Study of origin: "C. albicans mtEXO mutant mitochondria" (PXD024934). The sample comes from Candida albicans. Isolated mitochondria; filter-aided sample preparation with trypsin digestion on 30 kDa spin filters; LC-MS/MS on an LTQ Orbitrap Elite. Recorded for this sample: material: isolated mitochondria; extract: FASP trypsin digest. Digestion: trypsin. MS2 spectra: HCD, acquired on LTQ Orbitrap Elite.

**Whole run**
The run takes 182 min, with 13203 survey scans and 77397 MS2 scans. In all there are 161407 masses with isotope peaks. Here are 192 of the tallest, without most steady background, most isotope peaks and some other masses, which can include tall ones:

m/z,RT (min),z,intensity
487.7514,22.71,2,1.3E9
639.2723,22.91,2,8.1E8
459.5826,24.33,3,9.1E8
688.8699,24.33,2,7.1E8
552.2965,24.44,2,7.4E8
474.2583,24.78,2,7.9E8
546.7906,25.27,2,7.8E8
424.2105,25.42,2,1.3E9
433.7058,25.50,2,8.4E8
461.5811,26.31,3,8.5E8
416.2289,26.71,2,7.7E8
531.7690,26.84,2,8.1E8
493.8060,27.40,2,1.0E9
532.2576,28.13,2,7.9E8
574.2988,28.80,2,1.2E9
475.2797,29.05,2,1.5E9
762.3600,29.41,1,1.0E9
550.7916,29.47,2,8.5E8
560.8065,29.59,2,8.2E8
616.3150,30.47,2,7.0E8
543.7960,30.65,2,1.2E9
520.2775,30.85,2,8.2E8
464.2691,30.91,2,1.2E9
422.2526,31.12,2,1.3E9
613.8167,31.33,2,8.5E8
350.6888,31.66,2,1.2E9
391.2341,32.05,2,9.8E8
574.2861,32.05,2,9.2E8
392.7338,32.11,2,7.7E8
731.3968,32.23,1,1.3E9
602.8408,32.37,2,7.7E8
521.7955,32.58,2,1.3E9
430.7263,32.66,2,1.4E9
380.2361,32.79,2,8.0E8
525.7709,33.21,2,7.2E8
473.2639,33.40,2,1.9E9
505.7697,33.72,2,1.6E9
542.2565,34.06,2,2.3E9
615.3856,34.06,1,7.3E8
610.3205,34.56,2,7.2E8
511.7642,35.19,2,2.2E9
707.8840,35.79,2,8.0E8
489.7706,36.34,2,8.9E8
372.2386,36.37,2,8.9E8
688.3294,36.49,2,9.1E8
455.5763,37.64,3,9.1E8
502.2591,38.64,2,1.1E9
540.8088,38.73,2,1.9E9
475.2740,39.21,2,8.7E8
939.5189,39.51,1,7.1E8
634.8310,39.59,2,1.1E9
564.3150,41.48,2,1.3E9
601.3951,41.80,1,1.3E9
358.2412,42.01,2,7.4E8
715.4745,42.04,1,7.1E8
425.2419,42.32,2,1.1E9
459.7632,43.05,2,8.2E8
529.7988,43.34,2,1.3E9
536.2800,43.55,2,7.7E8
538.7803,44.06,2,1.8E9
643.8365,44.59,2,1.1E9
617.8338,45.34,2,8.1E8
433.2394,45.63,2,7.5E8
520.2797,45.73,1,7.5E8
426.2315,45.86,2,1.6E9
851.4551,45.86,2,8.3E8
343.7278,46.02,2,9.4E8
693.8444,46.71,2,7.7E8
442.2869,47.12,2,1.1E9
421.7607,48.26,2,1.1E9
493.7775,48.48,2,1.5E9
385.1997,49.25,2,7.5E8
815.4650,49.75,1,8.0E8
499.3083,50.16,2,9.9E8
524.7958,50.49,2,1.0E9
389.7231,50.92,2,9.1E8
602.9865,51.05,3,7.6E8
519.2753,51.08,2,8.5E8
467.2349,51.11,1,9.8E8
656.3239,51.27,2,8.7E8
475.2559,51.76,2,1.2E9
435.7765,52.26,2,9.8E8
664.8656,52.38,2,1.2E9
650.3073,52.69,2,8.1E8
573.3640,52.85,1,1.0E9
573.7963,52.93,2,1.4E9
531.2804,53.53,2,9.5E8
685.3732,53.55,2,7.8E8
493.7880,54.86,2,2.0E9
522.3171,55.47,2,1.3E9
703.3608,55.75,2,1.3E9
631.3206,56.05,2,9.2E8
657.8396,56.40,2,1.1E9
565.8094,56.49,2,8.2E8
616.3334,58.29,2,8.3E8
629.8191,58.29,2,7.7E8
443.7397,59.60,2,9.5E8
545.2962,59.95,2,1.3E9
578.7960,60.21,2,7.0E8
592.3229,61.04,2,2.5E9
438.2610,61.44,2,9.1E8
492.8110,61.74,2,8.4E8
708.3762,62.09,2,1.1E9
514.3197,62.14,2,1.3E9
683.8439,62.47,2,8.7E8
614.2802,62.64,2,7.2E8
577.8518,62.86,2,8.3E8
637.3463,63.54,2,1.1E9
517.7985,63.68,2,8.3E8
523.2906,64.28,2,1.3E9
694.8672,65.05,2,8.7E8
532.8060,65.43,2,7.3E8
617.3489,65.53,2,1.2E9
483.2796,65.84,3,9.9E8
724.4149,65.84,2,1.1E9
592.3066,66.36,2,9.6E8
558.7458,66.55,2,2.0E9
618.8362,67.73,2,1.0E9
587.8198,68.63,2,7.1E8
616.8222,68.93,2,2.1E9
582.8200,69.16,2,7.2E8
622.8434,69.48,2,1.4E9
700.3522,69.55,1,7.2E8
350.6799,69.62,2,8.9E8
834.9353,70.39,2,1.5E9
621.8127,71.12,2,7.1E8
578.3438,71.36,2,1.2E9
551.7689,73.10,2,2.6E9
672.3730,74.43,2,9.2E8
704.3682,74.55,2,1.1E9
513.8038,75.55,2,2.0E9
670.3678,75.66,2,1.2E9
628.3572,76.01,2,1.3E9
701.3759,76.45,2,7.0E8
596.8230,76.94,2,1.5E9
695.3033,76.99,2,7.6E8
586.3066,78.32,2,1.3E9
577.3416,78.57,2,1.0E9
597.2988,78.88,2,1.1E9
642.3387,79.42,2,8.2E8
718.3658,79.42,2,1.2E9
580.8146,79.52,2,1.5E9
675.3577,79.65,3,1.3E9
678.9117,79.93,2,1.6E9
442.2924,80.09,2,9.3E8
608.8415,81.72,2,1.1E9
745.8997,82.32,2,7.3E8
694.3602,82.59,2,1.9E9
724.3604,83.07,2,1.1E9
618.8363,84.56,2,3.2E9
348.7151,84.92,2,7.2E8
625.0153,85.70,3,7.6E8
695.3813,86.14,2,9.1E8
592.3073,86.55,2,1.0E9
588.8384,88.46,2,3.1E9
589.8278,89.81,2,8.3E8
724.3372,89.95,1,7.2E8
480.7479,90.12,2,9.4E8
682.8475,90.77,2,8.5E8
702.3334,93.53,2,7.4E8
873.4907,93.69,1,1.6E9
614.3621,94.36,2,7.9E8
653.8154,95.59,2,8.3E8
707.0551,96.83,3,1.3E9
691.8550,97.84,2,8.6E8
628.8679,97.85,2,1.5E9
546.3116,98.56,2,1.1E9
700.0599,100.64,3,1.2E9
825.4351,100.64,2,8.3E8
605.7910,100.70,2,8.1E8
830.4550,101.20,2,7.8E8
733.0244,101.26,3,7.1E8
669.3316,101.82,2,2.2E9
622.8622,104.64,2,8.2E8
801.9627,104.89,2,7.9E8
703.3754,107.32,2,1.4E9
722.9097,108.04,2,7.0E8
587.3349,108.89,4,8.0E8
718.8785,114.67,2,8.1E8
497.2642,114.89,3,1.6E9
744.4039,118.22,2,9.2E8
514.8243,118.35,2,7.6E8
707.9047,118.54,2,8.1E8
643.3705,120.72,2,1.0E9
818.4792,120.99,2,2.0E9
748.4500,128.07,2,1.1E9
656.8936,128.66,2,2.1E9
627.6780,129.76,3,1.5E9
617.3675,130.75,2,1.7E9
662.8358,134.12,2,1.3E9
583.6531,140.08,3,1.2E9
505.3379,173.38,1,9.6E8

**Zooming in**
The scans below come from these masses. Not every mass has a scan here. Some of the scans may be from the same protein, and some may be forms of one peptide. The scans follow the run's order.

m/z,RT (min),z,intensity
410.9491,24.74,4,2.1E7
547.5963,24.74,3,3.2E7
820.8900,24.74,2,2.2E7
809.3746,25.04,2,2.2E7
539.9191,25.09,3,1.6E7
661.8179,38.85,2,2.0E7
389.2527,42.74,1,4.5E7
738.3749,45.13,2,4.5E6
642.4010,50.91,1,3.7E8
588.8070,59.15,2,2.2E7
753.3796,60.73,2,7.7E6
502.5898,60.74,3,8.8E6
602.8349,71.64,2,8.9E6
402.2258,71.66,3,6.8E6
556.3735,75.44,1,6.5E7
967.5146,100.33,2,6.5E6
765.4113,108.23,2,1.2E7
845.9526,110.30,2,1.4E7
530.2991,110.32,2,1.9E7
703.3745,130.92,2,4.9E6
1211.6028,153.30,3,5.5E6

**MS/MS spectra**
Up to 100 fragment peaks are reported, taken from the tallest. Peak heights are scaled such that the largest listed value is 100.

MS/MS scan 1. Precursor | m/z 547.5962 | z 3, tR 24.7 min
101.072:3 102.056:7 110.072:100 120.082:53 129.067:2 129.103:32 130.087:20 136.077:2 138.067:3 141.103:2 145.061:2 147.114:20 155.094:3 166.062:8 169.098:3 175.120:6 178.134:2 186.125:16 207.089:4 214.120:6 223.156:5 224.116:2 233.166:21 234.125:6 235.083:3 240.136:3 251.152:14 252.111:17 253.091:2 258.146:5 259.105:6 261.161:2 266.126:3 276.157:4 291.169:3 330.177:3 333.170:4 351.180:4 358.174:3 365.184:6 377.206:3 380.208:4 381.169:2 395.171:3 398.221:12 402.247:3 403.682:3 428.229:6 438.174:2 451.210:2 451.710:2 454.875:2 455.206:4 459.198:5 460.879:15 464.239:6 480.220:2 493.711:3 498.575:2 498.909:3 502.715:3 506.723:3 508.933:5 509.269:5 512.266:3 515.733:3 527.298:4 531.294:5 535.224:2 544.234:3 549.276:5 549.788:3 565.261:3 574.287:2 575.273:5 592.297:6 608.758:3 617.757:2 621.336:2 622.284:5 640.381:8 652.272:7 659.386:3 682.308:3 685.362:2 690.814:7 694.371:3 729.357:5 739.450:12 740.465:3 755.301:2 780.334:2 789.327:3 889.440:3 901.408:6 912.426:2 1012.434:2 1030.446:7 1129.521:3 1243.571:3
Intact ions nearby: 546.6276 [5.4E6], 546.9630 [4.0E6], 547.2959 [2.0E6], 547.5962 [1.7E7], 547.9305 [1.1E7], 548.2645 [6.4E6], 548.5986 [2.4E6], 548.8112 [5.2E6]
Rank 1: FLHNVEGDHQSTEK
Confidence: 99%
Peaks accounted for: [(147.11, "y1"), (276.16, "y2"), (377.21, "y3"), (464.24, "y4"), (592.30, "y5"), (729.36, "y6"), (365.18, "y6(2+)"), (901.41, "y8"), (451.21, "y8(2+)"), (1030.45, "y9"), (515.73, "y9(2+)"), (1129.52, "y10"), (565.26, "y10(2+)"), (1243.57, "y11"), (622.28, "y11(2+)"), (690.81, "y12(2+)"), (460.88, "y12(3+)"), (498.58, "y13(3+)"), (261.16, "b2"), (398.22, "b3"), (512.27, "b4"), (912.43, "b8"), (129.10, "y1-H2O"), (130.09, "y1-NH3"), (258.15, "y2-H2O"), (574.29, "y5-H2O"), (575.27, "y5-NH3"), (1012.43, "y9-H2O"), (506.72, "y9-H2O(2+)"), (682.31, "y12-NH3(2+)"), (380.21, "b3-H2O"), (233.17, "a2"), (186.13, "NV-CO internal"), (214.12, "NV internal"), (224.12, "HN-CO internal"), (252.11, "HN internal"), (266.13, "HQ internal"), (351.18, "HNV internal"), (438.17, "GDHQ internal"), (480.22, "HNVE internal"), (101.07, "imm. Q"), (102.06, "imm. E"), (110.07, "imm. H"), (120.08, "imm. F"), (451.71, "y8(2+)+i"), (498.91, "y13(3+)+i")]
Probable second peptide in the scan: LHEQLKDDKELNR/3 at m/z 546.63, with y1 175.12, b2 251.15, y3 402.25, y4 531.29, b5 621.34, y5 659.39, y7 889.44

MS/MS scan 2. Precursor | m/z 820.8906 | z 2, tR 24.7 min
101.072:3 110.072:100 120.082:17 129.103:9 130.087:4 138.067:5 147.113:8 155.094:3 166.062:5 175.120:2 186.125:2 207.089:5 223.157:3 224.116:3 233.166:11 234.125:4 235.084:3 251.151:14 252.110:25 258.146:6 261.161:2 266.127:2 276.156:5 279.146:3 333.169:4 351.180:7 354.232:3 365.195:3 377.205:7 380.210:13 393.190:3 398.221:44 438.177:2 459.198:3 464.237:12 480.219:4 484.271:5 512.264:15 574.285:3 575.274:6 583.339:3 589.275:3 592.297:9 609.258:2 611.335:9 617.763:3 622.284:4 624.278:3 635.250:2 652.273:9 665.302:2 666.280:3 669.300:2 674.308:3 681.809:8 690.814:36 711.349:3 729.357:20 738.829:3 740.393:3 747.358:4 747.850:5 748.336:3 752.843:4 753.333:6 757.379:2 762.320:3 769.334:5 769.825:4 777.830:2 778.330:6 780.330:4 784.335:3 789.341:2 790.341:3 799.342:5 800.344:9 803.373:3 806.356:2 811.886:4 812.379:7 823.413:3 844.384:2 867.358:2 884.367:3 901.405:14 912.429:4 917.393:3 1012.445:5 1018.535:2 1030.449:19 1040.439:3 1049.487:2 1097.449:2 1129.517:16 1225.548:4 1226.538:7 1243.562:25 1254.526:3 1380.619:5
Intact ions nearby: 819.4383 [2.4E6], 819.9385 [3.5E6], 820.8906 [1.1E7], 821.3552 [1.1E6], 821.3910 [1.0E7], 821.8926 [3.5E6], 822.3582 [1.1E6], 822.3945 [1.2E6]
Same neutral mass as scan 1, in a different charge state and at about the same time. The peaks in common include that scan's y5, y6, y8, y9, y10, y11, y11(2+) and y12(2+).
Rank 1: FLHNVEGDHQSTEK
Confidence: 99%
Peaks accounted for: [(147.11, "y1"), (276.16, "y2"), (377.21, "y3"), (464.24, "y4"), (592.30, "y5"), (729.36, "y6"), (844.38, "y7"), (901.41, "y8"), (1030.45, "y9"), (1129.52, "y10"), (1243.56, "y11"), (622.28, "y11(2+)"), (1380.62, "y12"), (690.81, "y12(2+)"), (747.36, "y13(2+)"), (261.16, "b2"), (398.22, "b3"), (512.26, "b4"), (611.34, "b5"), (912.43, "b8"), (1049.49, "b9"), (589.28, "b10(2+)"), (129.10, "y1-H2O"), (130.09, "y1-NH3"), (258.15, "y2-H2O"), (574.29, "y5-H2O"), (575.27, "y5-NH3"), (711.35, "y6-H2O"), (1012.45, "y9-H2O"), (1225.55, "y11-H2O"), (1226.54, "y11-NH3"), (681.81, "y12-H2O(2+)"), (380.21, "b3-H2O"), (624.28, "b11-NH3(2+)"), (674.31, "b12-H2O(2+)"), (738.83, "b13-H2O(2+)"), (233.17, "a2"), (484.27, "a4"), (583.34, "a5"), (811.89, "precursor-H2O(2+)"), (812.38, "precursor-NH3(2+)"), (223.16, "LH-CO internal"), (224.12, "HN-CO internal"), (251.15, "LH internal"), (252.11, "HN internal"), (266.13, "HQ internal"), (351.18, "HNV internal"), (365.20, "LHN internal"), (438.18, "GDHQ internal"), (480.22, "HNVE internal"), (101.07, "imm. Q"), (110.07, "imm. H"), (120.08, "imm. F")]

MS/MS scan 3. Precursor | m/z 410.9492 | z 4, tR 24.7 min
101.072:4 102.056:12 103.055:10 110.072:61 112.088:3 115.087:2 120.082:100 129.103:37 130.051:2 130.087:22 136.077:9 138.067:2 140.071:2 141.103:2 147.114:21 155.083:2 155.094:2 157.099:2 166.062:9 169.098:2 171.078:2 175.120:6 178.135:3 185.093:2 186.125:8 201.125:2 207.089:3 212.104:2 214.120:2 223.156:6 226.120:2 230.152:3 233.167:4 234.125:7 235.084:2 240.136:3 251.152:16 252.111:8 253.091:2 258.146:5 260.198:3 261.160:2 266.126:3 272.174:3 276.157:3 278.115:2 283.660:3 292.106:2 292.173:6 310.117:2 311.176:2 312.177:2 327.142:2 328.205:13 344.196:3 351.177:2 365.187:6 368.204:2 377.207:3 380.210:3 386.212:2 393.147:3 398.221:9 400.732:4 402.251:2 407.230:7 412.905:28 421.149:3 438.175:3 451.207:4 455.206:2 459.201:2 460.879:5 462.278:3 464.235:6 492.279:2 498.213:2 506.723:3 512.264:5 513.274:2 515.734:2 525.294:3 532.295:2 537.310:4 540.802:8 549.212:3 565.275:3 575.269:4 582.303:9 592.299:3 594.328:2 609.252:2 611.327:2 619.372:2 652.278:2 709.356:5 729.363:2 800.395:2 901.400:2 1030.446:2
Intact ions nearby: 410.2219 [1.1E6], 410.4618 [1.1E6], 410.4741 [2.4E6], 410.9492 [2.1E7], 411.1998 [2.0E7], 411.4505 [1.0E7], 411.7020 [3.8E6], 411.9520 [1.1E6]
The same neutral mass as scan 1, in a different charge state and at about the same time. Recurring here: that scan's y5, y6, y6(2+), y8, y8(2+), y9, y9(2+) and y12(3+).
Rank 1: FLHNVEGDHQSTEK
Confidence: 99%
Peaks accounted for: [(147.11, "y1"), (276.16, "y2"), (377.21, "y3"), (464.24, "y4"), (592.30, "y5"), (729.36, "y6"), (365.19, "y6(2+)"), (901.40, "y8"), (451.21, "y8(2+)"), (1030.45, "y9"), (515.73, "y9(2+)"), (460.88, "y12(3+)"), (261.16, "b2"), (398.22, "b3"), (512.26, "b4"), (611.33, "b5"), (129.10, "y1-H2O"), (130.09, "y1-NH3"), (258.15, "y2-H2O"), (575.27, "y5-NH3"), (506.72, "y9-H2O(2+)"), (380.21, "b3-H2O"), (233.17, "a2"), (186.13, "NV-CO internal"), (214.12, "NV internal"), (223.16, "LH-CO internal"), (251.15, "LH internal"), (252.11, "HN internal"), (266.13, "HQ internal"), (310.12, "GDH internal"), (351.18, "HNV internal"), (438.18, "GDHQ internal"), (101.07, "imm. Q"), (102.06, "imm. E"), (110.07, "imm. H"), (120.08, "imm. F")]

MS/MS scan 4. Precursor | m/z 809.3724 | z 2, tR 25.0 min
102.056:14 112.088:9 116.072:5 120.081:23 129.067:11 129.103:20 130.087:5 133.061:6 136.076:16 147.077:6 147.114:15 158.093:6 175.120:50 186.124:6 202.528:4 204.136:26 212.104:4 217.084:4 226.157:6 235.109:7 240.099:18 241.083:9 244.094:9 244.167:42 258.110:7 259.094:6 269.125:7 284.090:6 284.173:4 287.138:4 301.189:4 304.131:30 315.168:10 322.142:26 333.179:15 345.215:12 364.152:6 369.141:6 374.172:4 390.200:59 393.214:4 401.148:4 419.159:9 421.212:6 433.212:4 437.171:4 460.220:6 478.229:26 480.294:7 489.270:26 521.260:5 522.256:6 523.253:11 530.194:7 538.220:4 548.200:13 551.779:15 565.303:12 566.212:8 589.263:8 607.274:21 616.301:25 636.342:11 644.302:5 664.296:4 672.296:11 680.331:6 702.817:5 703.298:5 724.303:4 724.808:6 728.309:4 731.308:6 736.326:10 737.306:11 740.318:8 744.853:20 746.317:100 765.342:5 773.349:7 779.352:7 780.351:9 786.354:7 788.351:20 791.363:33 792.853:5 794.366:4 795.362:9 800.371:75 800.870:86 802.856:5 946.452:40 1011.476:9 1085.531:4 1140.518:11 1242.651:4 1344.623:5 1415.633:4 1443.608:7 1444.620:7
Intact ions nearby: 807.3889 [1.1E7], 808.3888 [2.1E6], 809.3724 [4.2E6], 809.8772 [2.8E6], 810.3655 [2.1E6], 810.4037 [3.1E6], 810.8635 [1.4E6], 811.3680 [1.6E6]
Rank 1: EQEERPLEESSER
Confidence: 99%
Peaks accounted for: [(175.12, "y1"), (478.23, "y4"), (607.27, "y5"), (946.45, "y8"), (551.78, "y9(2+)"), (616.30, "y10(2+)"), (744.85, "y12(2+)"), (258.11, "b2"), (672.30, "b5"), (1011.48, "b8"), (1140.52, "b9"), (158.09, "y1-NH3"), (287.14, "y2-NH3"), (374.17, "y3-NH3"), (460.22, "y4-H2O"), (589.26, "y5-H2O"), (1085.53, "y9-NH3"), (240.10, "b2-H2O"), (241.08, "b2-NH3"), (369.14, "b3-H2O"), (433.21, "b7-NH3(2+)"), (102.06, "a1"), (644.30, "a5"), (800.37, "precursor-H2O(2+)"), (800.87, "precursor-NH3(2+)"), (112.09, "imm. R-NH3")]

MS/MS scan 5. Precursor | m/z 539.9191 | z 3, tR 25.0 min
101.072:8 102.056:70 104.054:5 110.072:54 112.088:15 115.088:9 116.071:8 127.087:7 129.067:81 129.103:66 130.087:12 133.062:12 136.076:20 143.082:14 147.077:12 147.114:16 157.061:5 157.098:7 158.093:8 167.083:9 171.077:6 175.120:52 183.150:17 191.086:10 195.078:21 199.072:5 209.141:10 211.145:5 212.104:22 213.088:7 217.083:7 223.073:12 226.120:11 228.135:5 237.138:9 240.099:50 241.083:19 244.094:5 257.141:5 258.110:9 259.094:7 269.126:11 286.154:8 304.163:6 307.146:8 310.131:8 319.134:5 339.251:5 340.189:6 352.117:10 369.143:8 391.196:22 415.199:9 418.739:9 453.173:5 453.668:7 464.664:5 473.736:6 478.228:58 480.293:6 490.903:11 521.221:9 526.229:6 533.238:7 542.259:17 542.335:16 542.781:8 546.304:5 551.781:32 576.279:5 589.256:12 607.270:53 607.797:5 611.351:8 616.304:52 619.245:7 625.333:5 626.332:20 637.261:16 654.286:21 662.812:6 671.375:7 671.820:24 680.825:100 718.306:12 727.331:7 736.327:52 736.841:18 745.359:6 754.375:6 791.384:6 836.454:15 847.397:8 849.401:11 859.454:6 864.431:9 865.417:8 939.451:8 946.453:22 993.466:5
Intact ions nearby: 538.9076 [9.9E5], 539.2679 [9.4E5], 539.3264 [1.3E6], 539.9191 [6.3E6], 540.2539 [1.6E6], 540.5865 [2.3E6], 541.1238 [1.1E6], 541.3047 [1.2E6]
Same neutral mass as scan 4, in a different charge state and at about the same time. Shared peaks include scan 4's b2, y1, y4, y5, y8, y9(2+) and y10(2+).
Rank 1: EQEERPLEESSER
Confidence: 99%
Peaks accounted for: [(175.12, "y1"), (304.16, "y2"), (391.20, "y3"), (478.23, "y4"), (607.27, "y5"), (849.40, "y7"), (946.45, "y8"), (551.78, "y9(2+)"), (616.30, "y10(2+)"), (680.83, "y11(2+)"), (258.11, "b2"), (158.09, "y1-NH3"), (286.15, "y2-H2O"), (589.26, "y5-H2O"), (718.31, "y6-H2O"), (542.78, "y9-H2O(2+)"), (671.82, "y11-H2O(2+)"), (240.10, "b2-H2O"), (241.08, "b2-NH3"), (369.14, "b3-H2O"), (654.29, "b5-H2O"), (864.43, "b7-H2O"), (865.42, "b7-NH3"), (993.47, "b8-H2O"), (102.06, "a1"), (183.15, "PL-CO internal"), (199.07, "ES-H2O internal"), (211.15, "PL internal"), (217.08, "ES internal"), (259.09, "EE internal"), (340.19, "PLE internal"), (415.20, "EER internal"), (101.07, "imm. Q"), (112.09, "imm. R-NH3")]

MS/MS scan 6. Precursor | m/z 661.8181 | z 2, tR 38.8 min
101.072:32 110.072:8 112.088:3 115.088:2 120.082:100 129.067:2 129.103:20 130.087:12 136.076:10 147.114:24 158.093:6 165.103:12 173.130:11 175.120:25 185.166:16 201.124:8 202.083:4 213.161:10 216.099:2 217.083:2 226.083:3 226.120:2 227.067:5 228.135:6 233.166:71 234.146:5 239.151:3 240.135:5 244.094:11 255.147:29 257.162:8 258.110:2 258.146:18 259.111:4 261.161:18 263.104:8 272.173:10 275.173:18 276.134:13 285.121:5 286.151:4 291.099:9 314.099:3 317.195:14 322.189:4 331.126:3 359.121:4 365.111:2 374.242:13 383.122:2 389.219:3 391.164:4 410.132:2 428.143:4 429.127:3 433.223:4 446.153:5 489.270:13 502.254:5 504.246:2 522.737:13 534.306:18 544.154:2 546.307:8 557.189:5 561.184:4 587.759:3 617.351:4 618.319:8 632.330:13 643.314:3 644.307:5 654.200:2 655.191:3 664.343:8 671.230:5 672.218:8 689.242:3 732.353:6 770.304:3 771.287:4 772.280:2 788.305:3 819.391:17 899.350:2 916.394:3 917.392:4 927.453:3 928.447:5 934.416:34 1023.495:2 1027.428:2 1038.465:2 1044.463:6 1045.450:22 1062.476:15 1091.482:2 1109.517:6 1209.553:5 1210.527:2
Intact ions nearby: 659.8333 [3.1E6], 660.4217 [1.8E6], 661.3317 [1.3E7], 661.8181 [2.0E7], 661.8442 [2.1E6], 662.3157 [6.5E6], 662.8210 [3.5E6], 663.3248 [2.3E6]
Rank 1: LFQDSNEDVQK
Confidence: 99%
Peaks accounted for: [(147.11, "y1"), (275.17, "y2"), (374.24, "y3"), (489.27, "y4"), (618.32, "y5"), (732.35, "y6"), (819.39, "y7"), (934.42, "y8"), (1062.48, "y9"), (1209.55, "y10"), (261.16, "b2"), (389.22, "b3"), (504.25, "b4"), (129.10, "y1-H2O"), (130.09, "y1-NH3"), (257.16, "y2-H2O"), (258.15, "y2-NH3"), (917.39, "y8-NH3"), (1044.46, "y9-H2O"), (1045.45, "y9-NH3"), (522.74, "y9-H2O(2+)"), (233.17, "a2"), (202.08, "SN internal"), (216.10, "QD-CO internal"), (228.14, "VQ internal"), (244.09, "QD internal"), (276.13, "FQ internal"), (331.13, "QDS internal"), (359.12, "NED internal"), (391.16, "FQD internal"), (446.15, "DSNE internal"), (101.07, "imm. Q"), (120.08, "imm. F")]

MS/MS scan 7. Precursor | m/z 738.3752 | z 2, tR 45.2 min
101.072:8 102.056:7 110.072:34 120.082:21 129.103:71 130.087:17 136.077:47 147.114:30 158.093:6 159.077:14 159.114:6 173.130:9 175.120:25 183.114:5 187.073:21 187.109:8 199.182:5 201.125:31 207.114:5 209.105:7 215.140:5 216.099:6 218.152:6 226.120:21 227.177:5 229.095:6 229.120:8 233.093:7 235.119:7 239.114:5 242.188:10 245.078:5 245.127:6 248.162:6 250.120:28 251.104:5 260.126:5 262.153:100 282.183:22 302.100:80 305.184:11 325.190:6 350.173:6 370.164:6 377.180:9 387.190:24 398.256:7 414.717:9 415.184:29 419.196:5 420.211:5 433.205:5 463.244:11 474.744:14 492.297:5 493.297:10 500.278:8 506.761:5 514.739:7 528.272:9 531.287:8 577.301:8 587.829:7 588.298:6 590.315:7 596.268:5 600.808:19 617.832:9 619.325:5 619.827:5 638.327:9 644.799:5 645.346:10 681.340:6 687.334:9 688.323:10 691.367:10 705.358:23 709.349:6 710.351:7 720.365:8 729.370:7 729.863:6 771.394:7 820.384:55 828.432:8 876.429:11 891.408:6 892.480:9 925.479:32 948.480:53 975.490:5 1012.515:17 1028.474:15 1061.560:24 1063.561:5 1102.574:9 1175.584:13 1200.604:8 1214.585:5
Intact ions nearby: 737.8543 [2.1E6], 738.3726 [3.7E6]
Rank 1: GEDLLKDQTVDSR
Confidence: 99%
Peaks accounted for: [(175.12, "y1"), (262.15, "y2"), (377.18, "y3"), (577.30, "y5"), (705.36, "y6"), (820.38, "y7"), (948.48, "y8"), (474.74, "y8(2+)"), (1061.56, "y9"), (531.29, "y9(2+)"), (587.83, "y10(2+)"), (645.35, "y11(2+)"), (187.07, "b2"), (302.10, "b3"), (415.18, "b4"), (528.27, "b5"), (771.39, "b7"), (158.09, "y1-NH3"), (245.13, "y2-NH3"), (159.08, "a2"), (387.19, "a4"), (500.28, "a5"), (729.37, "precursor-H2O(2+)"), (729.86, "precursor-NH3(2+)"), (101.07, "imm. Q"), (102.06, "imm. E")]
Probable second peptide in the scan: ISVYSPHTAVDSAK/2 at m/z 737.89, with y1 147.11, b2 201.13, y2 218.15, y3 305.18, y4 420.21, y6 590.32, y7 691.37, y8 828.43, y9 925.48, y10 1012.52, y11 1175.58

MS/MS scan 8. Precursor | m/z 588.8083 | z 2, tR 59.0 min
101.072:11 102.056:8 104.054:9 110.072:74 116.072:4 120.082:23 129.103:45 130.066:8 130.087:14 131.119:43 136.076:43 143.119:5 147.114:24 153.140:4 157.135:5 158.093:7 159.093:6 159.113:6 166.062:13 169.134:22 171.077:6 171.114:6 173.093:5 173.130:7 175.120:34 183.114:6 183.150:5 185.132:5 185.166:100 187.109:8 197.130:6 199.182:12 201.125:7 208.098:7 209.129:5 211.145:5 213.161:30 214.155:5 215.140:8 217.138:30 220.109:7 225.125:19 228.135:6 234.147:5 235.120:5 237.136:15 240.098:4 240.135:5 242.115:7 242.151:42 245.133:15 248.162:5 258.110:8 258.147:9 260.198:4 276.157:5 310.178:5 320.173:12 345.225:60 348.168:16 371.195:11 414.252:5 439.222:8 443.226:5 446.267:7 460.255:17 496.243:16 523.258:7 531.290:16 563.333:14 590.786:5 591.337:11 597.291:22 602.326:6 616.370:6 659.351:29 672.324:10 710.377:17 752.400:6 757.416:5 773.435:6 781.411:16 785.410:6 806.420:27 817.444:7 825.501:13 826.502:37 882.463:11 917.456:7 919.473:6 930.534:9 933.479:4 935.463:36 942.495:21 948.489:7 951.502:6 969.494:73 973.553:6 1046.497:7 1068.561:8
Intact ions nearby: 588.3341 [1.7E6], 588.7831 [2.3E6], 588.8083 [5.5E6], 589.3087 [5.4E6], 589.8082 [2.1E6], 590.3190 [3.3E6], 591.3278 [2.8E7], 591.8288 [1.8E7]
Rank 1: LQEFGAAN[+0.9840]GIR
Confidence: 99%
Peaks accounted for: [(175.12, "y1"), (345.23, "y3"), (460.26, "y4"), (531.29, "y5"), (602.33, "y6"), (659.35, "y7"), (806.42, "y8"), (935.46, "y9"), (242.15, "b2"), (371.20, "b3"), (158.09, "y1-NH3"), (443.23, "y4-NH3"), (917.46, "y9-H2O"), (1046.50, "y10-NH3"), (523.26, "y10-H2O(2+)"), (225.13, "b2-NH3"), (214.16, "a2"), (258.11, "AAN[+0.9840] internal"), (101.07, "imm. Q"), (102.06, "imm. E"), (120.08, "imm. F")]

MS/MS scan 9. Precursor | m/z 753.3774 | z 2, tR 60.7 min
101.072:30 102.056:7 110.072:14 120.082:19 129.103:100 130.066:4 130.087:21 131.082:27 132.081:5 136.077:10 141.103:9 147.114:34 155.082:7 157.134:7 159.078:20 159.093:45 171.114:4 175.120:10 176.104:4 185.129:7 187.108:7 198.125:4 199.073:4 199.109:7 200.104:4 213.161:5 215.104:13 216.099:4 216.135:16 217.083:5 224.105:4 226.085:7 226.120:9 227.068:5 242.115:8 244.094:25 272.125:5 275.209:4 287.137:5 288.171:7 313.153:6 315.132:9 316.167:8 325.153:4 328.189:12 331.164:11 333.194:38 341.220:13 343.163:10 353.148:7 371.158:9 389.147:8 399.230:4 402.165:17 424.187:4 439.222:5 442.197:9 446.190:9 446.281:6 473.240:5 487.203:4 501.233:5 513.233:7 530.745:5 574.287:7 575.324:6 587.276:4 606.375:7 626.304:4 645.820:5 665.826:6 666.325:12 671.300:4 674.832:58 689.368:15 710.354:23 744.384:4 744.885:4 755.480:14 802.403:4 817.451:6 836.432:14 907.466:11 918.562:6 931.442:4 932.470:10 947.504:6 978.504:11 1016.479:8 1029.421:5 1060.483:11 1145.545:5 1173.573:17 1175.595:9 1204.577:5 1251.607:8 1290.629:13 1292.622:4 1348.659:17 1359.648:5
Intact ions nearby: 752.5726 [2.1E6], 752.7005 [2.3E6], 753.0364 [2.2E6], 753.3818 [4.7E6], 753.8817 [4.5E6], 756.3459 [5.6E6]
Rank 1: SKDDKDLEEIWK
Confidence: 90%
Peaks accounted for: [(147.11, "y1"), (333.19, "y2"), (446.28, "y3"), (575.32, "y4"), (817.45, "y6"), (932.47, "y7"), (1175.60, "y9"), (1290.63, "y10"), (645.82, "y10(2+)"), (216.14, "b2"), (331.16, "b3"), (446.19, "b4"), (574.29, "b5"), (802.40, "b7"), (931.44, "b8"), (1060.48, "b9"), (530.75, "b9(2+)"), (1173.57, "b10"), (1359.65, "b11"), (129.10, "y1-H2O"), (130.09, "y1-NH3"), (316.17, "y2-NH3"), (198.13, "b2-H2O"), (199.11, "b2-NH3"), (313.15, "b3-H2O"), (671.30, "b6-H2O"), (744.38, "precursor-H2O(2+)"), (487.20, "DLEE internal"), (102.06, "imm. E"), (159.09, "imm. W"), (744.89, "precursor-H2O(2+)+i")]

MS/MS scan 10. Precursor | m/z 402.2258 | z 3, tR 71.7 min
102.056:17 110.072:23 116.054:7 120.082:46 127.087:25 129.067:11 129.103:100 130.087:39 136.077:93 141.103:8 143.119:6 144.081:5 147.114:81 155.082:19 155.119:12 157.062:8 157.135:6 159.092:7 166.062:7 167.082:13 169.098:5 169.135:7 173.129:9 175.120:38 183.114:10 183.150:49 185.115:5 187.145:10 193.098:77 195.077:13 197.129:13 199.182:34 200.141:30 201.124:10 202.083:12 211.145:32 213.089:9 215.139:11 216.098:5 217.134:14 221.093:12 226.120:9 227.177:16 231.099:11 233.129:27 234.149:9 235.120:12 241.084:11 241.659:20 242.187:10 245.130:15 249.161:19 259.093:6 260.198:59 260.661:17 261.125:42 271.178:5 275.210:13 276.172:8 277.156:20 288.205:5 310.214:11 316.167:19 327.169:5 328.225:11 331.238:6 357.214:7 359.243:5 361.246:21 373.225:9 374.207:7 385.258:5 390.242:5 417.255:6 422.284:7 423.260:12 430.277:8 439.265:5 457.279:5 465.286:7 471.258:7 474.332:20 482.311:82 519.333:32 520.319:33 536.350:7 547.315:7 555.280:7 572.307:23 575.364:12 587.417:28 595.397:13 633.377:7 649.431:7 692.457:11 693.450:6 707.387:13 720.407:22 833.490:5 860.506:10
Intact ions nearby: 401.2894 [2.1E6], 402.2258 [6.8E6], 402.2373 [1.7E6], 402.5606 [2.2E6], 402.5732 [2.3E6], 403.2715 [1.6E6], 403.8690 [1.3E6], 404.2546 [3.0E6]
Rank 1: EELLSNPFKK
Confidence: 99%
Peaks accounted for: [(147.11, "y1"), (275.21, "y2"), (422.28, "y3"), (519.33, "y4"), (633.38, "y5"), (720.41, "y6"), (833.49, "y7"), (417.26, "y7(2+)"), (259.09, "b2"), (129.10, "y1-H2O"), (130.09, "y1-NH3"), (465.29, "y8-NH3(2+)"), (241.08, "b2-H2O"), (102.06, "a1"), (231.10, "a2"), (120.08, "imm. F")]

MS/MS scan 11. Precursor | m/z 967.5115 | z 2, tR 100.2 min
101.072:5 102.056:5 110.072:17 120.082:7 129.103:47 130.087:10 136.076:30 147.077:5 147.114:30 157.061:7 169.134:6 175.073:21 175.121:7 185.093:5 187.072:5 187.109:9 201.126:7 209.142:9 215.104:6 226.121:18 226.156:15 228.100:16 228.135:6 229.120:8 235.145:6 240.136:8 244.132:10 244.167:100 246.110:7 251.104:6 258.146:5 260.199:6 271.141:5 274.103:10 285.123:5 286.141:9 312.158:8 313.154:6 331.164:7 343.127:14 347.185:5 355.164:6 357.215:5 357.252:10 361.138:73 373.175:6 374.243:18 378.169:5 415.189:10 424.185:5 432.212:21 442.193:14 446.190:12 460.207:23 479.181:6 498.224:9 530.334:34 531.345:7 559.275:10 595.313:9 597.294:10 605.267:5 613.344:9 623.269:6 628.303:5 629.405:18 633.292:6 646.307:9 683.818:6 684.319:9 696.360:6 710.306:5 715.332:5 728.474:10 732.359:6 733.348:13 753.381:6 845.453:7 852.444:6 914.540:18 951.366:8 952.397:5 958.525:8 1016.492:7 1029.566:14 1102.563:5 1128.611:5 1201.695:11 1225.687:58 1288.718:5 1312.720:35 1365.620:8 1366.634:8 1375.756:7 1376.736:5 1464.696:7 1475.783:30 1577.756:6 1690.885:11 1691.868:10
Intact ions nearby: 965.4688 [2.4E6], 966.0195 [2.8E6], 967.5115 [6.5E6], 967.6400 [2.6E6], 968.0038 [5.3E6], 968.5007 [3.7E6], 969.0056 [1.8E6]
Rank 1: DKSDLSSPSVGYEVLIPK
Confidence: 99%
Peaks accounted for: [(147.11, "y1"), (244.17, "y2"), (357.25, "y3"), (1201.70, "y11"), (1288.72, "y12"), (1375.76, "y13"), (244.13, "b2"), (331.16, "b3"), (446.19, "b4"), (559.28, "b5"), (646.31, "b6"), (733.35, "b7"), (1016.49, "b10"), (1365.62, "b13"), (1464.70, "b14"), (1690.89, "b16"), (129.10, "y1-H2O"), (130.09, "y1-NH3"), (226.16, "y2-H2O"), (226.12, "b2-H2O"), (313.15, "b3-H2O"), (628.30, "b6-H2O"), (715.33, "b7-H2O"), (633.29, "PSVGYE internal"), (102.06, "imm. E"), (136.08, "imm. Y"), (1366.63, "b13+i")]

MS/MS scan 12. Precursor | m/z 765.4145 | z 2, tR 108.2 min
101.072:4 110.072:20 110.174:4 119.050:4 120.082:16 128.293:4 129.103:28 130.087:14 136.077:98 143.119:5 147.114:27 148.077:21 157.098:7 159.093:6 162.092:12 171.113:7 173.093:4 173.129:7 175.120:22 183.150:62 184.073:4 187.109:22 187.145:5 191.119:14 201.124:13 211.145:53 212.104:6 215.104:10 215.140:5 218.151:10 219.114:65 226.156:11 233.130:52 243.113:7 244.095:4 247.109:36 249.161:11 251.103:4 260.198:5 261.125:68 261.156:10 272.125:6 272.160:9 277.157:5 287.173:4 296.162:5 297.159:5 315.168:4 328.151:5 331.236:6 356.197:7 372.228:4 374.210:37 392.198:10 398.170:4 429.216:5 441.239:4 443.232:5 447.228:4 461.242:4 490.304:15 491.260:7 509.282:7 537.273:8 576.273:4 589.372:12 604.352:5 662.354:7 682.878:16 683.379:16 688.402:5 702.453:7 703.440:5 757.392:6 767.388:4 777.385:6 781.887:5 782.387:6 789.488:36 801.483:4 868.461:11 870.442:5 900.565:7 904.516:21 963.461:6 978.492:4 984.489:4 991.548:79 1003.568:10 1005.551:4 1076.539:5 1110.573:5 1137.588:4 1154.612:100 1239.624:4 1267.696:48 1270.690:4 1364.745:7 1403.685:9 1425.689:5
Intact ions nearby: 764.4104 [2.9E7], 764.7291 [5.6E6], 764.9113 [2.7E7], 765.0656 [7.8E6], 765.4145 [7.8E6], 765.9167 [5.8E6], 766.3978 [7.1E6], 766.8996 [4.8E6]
Rank 1: YPLYSDSLVTTLR via the M+2 peak
Confidence: 99%
Peaks accounted for: [(175.12, "y1"), (490.30, "y4"), (589.37, "y5"), (702.45, "y6"), (789.49, "y7"), (904.52, "y8"), (991.55, "y9"), (1154.61, "y10"), (1267.70, "y11"), (1364.75, "y12"), (682.88, "y12(2+)"), (261.13, "b2"), (374.21, "b3"), (537.27, "b4"), (372.23, "y3-NH3"), (1137.59, "y10-NH3"), (243.11, "b2-H2O"), (356.20, "b3-H2O"), (233.13, "a2"), (509.28, "a4"), (173.13, "SL-CO internal"), (183.15, "PL-CO internal"), (187.15, "TL-CO internal"), (201.12, "SL internal"), (211.15, "PL internal"), (215.14, "TL internal"), (249.16, "LY-CO internal"), (251.10, "YS internal"), (277.16, "LY internal"), (461.24, "PLYS internal"), (576.27, "PLYSD internal"), (136.08, "imm. Y"), (683.38, "y12(2+)+i")]

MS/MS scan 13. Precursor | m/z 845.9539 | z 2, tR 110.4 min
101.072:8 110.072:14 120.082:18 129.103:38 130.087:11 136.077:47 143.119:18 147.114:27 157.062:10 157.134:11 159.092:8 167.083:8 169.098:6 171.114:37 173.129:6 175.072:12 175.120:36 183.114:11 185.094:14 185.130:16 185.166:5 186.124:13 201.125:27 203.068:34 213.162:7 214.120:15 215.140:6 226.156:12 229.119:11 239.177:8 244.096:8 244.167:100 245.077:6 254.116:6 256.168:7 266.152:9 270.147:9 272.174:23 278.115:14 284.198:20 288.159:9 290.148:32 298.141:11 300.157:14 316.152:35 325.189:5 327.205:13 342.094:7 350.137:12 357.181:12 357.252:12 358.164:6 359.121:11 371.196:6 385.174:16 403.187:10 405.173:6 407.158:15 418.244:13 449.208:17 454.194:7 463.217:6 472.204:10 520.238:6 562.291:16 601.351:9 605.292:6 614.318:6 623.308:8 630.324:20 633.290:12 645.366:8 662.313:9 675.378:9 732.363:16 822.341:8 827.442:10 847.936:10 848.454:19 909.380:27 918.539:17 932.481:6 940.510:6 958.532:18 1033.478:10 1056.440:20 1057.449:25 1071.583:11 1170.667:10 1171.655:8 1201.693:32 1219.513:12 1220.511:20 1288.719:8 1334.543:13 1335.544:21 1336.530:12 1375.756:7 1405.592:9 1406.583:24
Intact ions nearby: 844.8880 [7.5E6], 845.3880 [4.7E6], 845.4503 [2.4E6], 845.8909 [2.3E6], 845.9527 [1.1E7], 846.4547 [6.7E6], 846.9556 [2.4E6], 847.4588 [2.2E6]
Compared with scan 11, this peptide measures about 243.12 Da lighter. Shared peaks include scan 11's y1, y2, y3, y11, y12 and y13. Moved by the same mass: scan 11's b5 to 316.15 (b3 here), b6 to 403.19 (b4 here).
Rank 1: SDLSSPSVGYEVLIPK
Confidence: 99%
Peaks accounted for: [(147.11, "y1"), (244.17, "y2"), (357.25, "y3"), (918.54, "y8"), (1201.69, "y11"), (601.35, "y11(2+)"), (1288.72, "y12"), (1375.76, "y13"), (203.07, "b2"), (316.15, "b3"), (403.19, "b4"), (129.10, "y1-H2O"), (130.09, "y1-NH3"), (226.16, "y2-H2O"), (298.14, "b3-H2O"), (385.17, "b4-H2O"), (472.20, "b5-H2O"), (175.07, "a2"), (288.16, "a3"), (350.14, "GYE internal"), (371.20, "SPSV internal"), (449.21, "VGYE internal"), (633.29, "PSVGYE internal"), (136.08, "imm. Y")]
Probable second peptide in the scan: VAIADYFSC[+57.0215]GSLDDR/2 at m/z 844.89, with b2 171.11, y1 175.12, b3 284.20, y2 290.15, y3 405.17, y5 605.29, y6 662.31, y7 822.34, y8 909.38, y10 1219.51, y11 1334.54

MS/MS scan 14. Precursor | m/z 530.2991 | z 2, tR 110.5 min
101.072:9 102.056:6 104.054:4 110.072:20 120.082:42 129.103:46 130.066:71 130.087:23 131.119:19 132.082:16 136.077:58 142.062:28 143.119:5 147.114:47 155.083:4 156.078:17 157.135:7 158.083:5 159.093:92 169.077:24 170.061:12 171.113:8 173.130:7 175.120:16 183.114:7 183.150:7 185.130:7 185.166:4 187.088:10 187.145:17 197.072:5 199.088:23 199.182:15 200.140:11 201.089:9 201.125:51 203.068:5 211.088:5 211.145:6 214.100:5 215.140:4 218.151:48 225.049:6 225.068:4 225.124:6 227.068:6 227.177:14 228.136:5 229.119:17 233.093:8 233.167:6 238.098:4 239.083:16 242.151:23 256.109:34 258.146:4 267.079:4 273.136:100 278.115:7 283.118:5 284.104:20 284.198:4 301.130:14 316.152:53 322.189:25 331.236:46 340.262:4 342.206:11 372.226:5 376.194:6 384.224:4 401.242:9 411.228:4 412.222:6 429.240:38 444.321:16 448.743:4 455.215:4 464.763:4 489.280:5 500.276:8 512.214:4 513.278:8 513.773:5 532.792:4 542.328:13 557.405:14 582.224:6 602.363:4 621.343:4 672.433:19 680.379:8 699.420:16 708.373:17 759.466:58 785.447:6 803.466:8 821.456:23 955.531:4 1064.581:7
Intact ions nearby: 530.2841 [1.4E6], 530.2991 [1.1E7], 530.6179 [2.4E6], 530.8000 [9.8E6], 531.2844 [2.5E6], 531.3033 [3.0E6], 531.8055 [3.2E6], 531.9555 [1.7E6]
Rank 1: NWSDLILAK
Confidence: 99%
Peaks accounted for: [(147.11, "y1"), (218.15, "y2"), (331.24, "y3"), (444.32, "y4"), (557.41, "y5"), (672.43, "y6"), (759.47, "y7"), (301.13, "b2"), (129.10, "y1-H2O"), (130.09, "y1-NH3"), (200.14, "y2-H2O"), (201.13, "y2-NH3"), (464.76, "y8-NH3(2+)"), (283.12, "b2-H2O"), (284.10, "b2-NH3"), (273.14, "a2"), (316.15, "SDL internal"), (340.26, "LIL internal"), (342.21, "DLI internal"), (429.24, "SDLI internal"), (159.09, "imm. W")]

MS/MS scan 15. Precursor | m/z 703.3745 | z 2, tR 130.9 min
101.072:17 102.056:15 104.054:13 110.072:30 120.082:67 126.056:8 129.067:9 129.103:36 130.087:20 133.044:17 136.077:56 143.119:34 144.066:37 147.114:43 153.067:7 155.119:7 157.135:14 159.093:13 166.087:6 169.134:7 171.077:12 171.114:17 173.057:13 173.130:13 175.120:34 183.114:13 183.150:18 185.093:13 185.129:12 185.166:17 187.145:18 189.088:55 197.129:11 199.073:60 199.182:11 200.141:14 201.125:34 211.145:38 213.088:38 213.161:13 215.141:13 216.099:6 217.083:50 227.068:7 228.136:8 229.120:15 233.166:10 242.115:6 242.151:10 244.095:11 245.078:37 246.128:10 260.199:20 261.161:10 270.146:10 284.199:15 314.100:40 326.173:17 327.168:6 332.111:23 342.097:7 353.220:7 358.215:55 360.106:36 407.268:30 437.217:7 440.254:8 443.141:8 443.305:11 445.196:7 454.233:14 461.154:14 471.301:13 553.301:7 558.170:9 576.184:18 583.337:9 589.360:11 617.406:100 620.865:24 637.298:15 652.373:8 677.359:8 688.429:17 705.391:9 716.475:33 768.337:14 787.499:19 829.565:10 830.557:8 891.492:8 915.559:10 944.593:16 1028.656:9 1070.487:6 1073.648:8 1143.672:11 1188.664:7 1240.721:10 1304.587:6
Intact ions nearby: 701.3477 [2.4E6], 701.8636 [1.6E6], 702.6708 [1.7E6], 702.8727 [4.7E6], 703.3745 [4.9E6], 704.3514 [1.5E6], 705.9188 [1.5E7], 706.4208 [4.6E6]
Rank 1: DTDEDIVPLFIK via the M+1 peak
Confidence: 99%
Peaks accounted for: [(147.11, "y1"), (260.20, "y2"), (407.27, "y3"), (617.41, "y5"), (716.48, "y6"), (829.57, "y7"), (944.59, "y8"), (1188.66, "y10"), (217.08, "b2"), (332.11, "b3"), (461.15, "b4"), (576.18, "b5"), (129.10, "y1-H2O"), (130.09, "y1-NH3"), (199.07, "b2-H2O"), (314.10, "b3-H2O"), (443.14, "b4-H2O"), (558.17, "b5-H2O"), (189.09, "a2"), (342.10, "DED-H2O internal"), (358.22, "PLF internal"), (360.11, "DED internal"), (471.30, "PLFI internal"), (102.06, "imm. E"), (120.08, "imm. F")]

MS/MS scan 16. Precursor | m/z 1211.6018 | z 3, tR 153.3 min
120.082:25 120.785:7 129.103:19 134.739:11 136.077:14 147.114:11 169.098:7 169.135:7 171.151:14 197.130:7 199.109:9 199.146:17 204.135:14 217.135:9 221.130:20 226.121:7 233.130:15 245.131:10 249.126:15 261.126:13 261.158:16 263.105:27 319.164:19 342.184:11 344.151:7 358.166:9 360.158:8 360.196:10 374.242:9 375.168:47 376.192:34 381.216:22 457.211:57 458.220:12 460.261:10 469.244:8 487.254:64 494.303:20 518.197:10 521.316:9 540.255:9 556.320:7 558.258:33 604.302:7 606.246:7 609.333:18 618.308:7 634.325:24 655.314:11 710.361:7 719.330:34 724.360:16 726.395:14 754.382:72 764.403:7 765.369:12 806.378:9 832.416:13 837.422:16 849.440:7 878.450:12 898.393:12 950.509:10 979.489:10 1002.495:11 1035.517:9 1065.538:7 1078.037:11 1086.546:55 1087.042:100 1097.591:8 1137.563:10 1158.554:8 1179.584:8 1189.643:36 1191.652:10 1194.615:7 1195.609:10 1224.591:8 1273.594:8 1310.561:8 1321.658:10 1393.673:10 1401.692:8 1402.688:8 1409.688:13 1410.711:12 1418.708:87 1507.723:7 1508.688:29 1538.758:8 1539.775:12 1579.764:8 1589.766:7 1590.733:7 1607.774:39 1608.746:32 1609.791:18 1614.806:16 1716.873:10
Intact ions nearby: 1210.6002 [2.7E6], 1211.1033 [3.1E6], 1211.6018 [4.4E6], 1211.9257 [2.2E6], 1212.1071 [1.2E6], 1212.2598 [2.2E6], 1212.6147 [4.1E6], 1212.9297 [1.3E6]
Rank 1: not identified

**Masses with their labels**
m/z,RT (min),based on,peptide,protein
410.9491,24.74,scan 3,FLHNVEGDHQSTEK,PhoD-like phosphatase domain-containing protein (A0A1D8PP33)
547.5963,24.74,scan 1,FLHNVEGDHQSTEK,PhoD-like phosphatase domain-containing protein (A0A1D8PP33)
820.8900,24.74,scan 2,FLHNVEGDHQSTEK,PhoD-like phosphatase domain-containing protein (A0A1D8PP33)
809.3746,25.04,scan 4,EQEERPLEESSER,Early meiotic induction protein 1 (Q59ZI6)
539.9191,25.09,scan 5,EQEERPLEESSER,Early meiotic induction protein 1 (Q59ZI6)
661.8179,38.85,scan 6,LFQDSNEDVQK,Early meiotic induction protein 1 (Q59ZI6)
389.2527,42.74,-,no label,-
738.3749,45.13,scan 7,GEDLLKDQTVDSR,PhoD-like phosphatase domain-containing protein (A0A1D8PP33)
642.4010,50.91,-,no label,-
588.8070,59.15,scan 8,LQEFGAAN[+0.9840]GIR,PhoD-like phosphatase domain-containing protein (A0A1D8PP33)
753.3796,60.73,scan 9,SKDDKDLEEIWK,Early meiotic induction protein 1 (Q59ZI6)
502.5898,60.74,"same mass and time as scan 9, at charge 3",SKDDKDLEEIWK,Early meiotic induction protein 1 (Q59ZI6)
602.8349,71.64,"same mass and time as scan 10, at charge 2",EELLSNPFKK,Early meiotic induction protein 1 (Q59ZI6)
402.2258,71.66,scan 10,EELLSNPFKK,Early meiotic induction protein 1 (Q59ZI6)
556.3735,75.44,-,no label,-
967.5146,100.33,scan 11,DKSDLSSPSVGYEVLIPK,PhoD-like phosphatase domain-containing protein (A0A1D8PP33)
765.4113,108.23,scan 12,YPLYSDSLVTTLR via the M+2 peak,PhoD-like phosphatase domain-containing protein (A0A1D8PP33)
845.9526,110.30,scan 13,SDLSSPSVGYEVLIPK,PhoD-like phosphatase domain-containing protein (A0A1D8PP33)
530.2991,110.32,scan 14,NWSDLILAK,PhoD-like phosphatase domain-containing protein (A0A1D8PP33)
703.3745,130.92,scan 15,DTDEDIVPLFIK via the M+1 peak,PhoD-like phosphatase domain-containing protein (A0A1D8PP33)
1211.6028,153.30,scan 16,no label,-

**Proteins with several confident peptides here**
- Scans 1, 2, 3, 7, 8, 11, 12, 13, 14 and 15: 8 peptides of PhoD-like phosphatase domain-containing protein (CAALFM_C504950CA, A0A1D8PP33). These scans cover residues 498-508, 539-552, 601-612, 629-637, 669-681, 685-697 and 701-718 of its 735 residues.
- Scans 4, 5, 6, 9 and 10: 4 peptides of Early meiotic induction protein 1 (CAALFM_C205020WA, Q59ZI6). These scans cover residues 2-24, 95-107 and 140-149 of its 149 residues.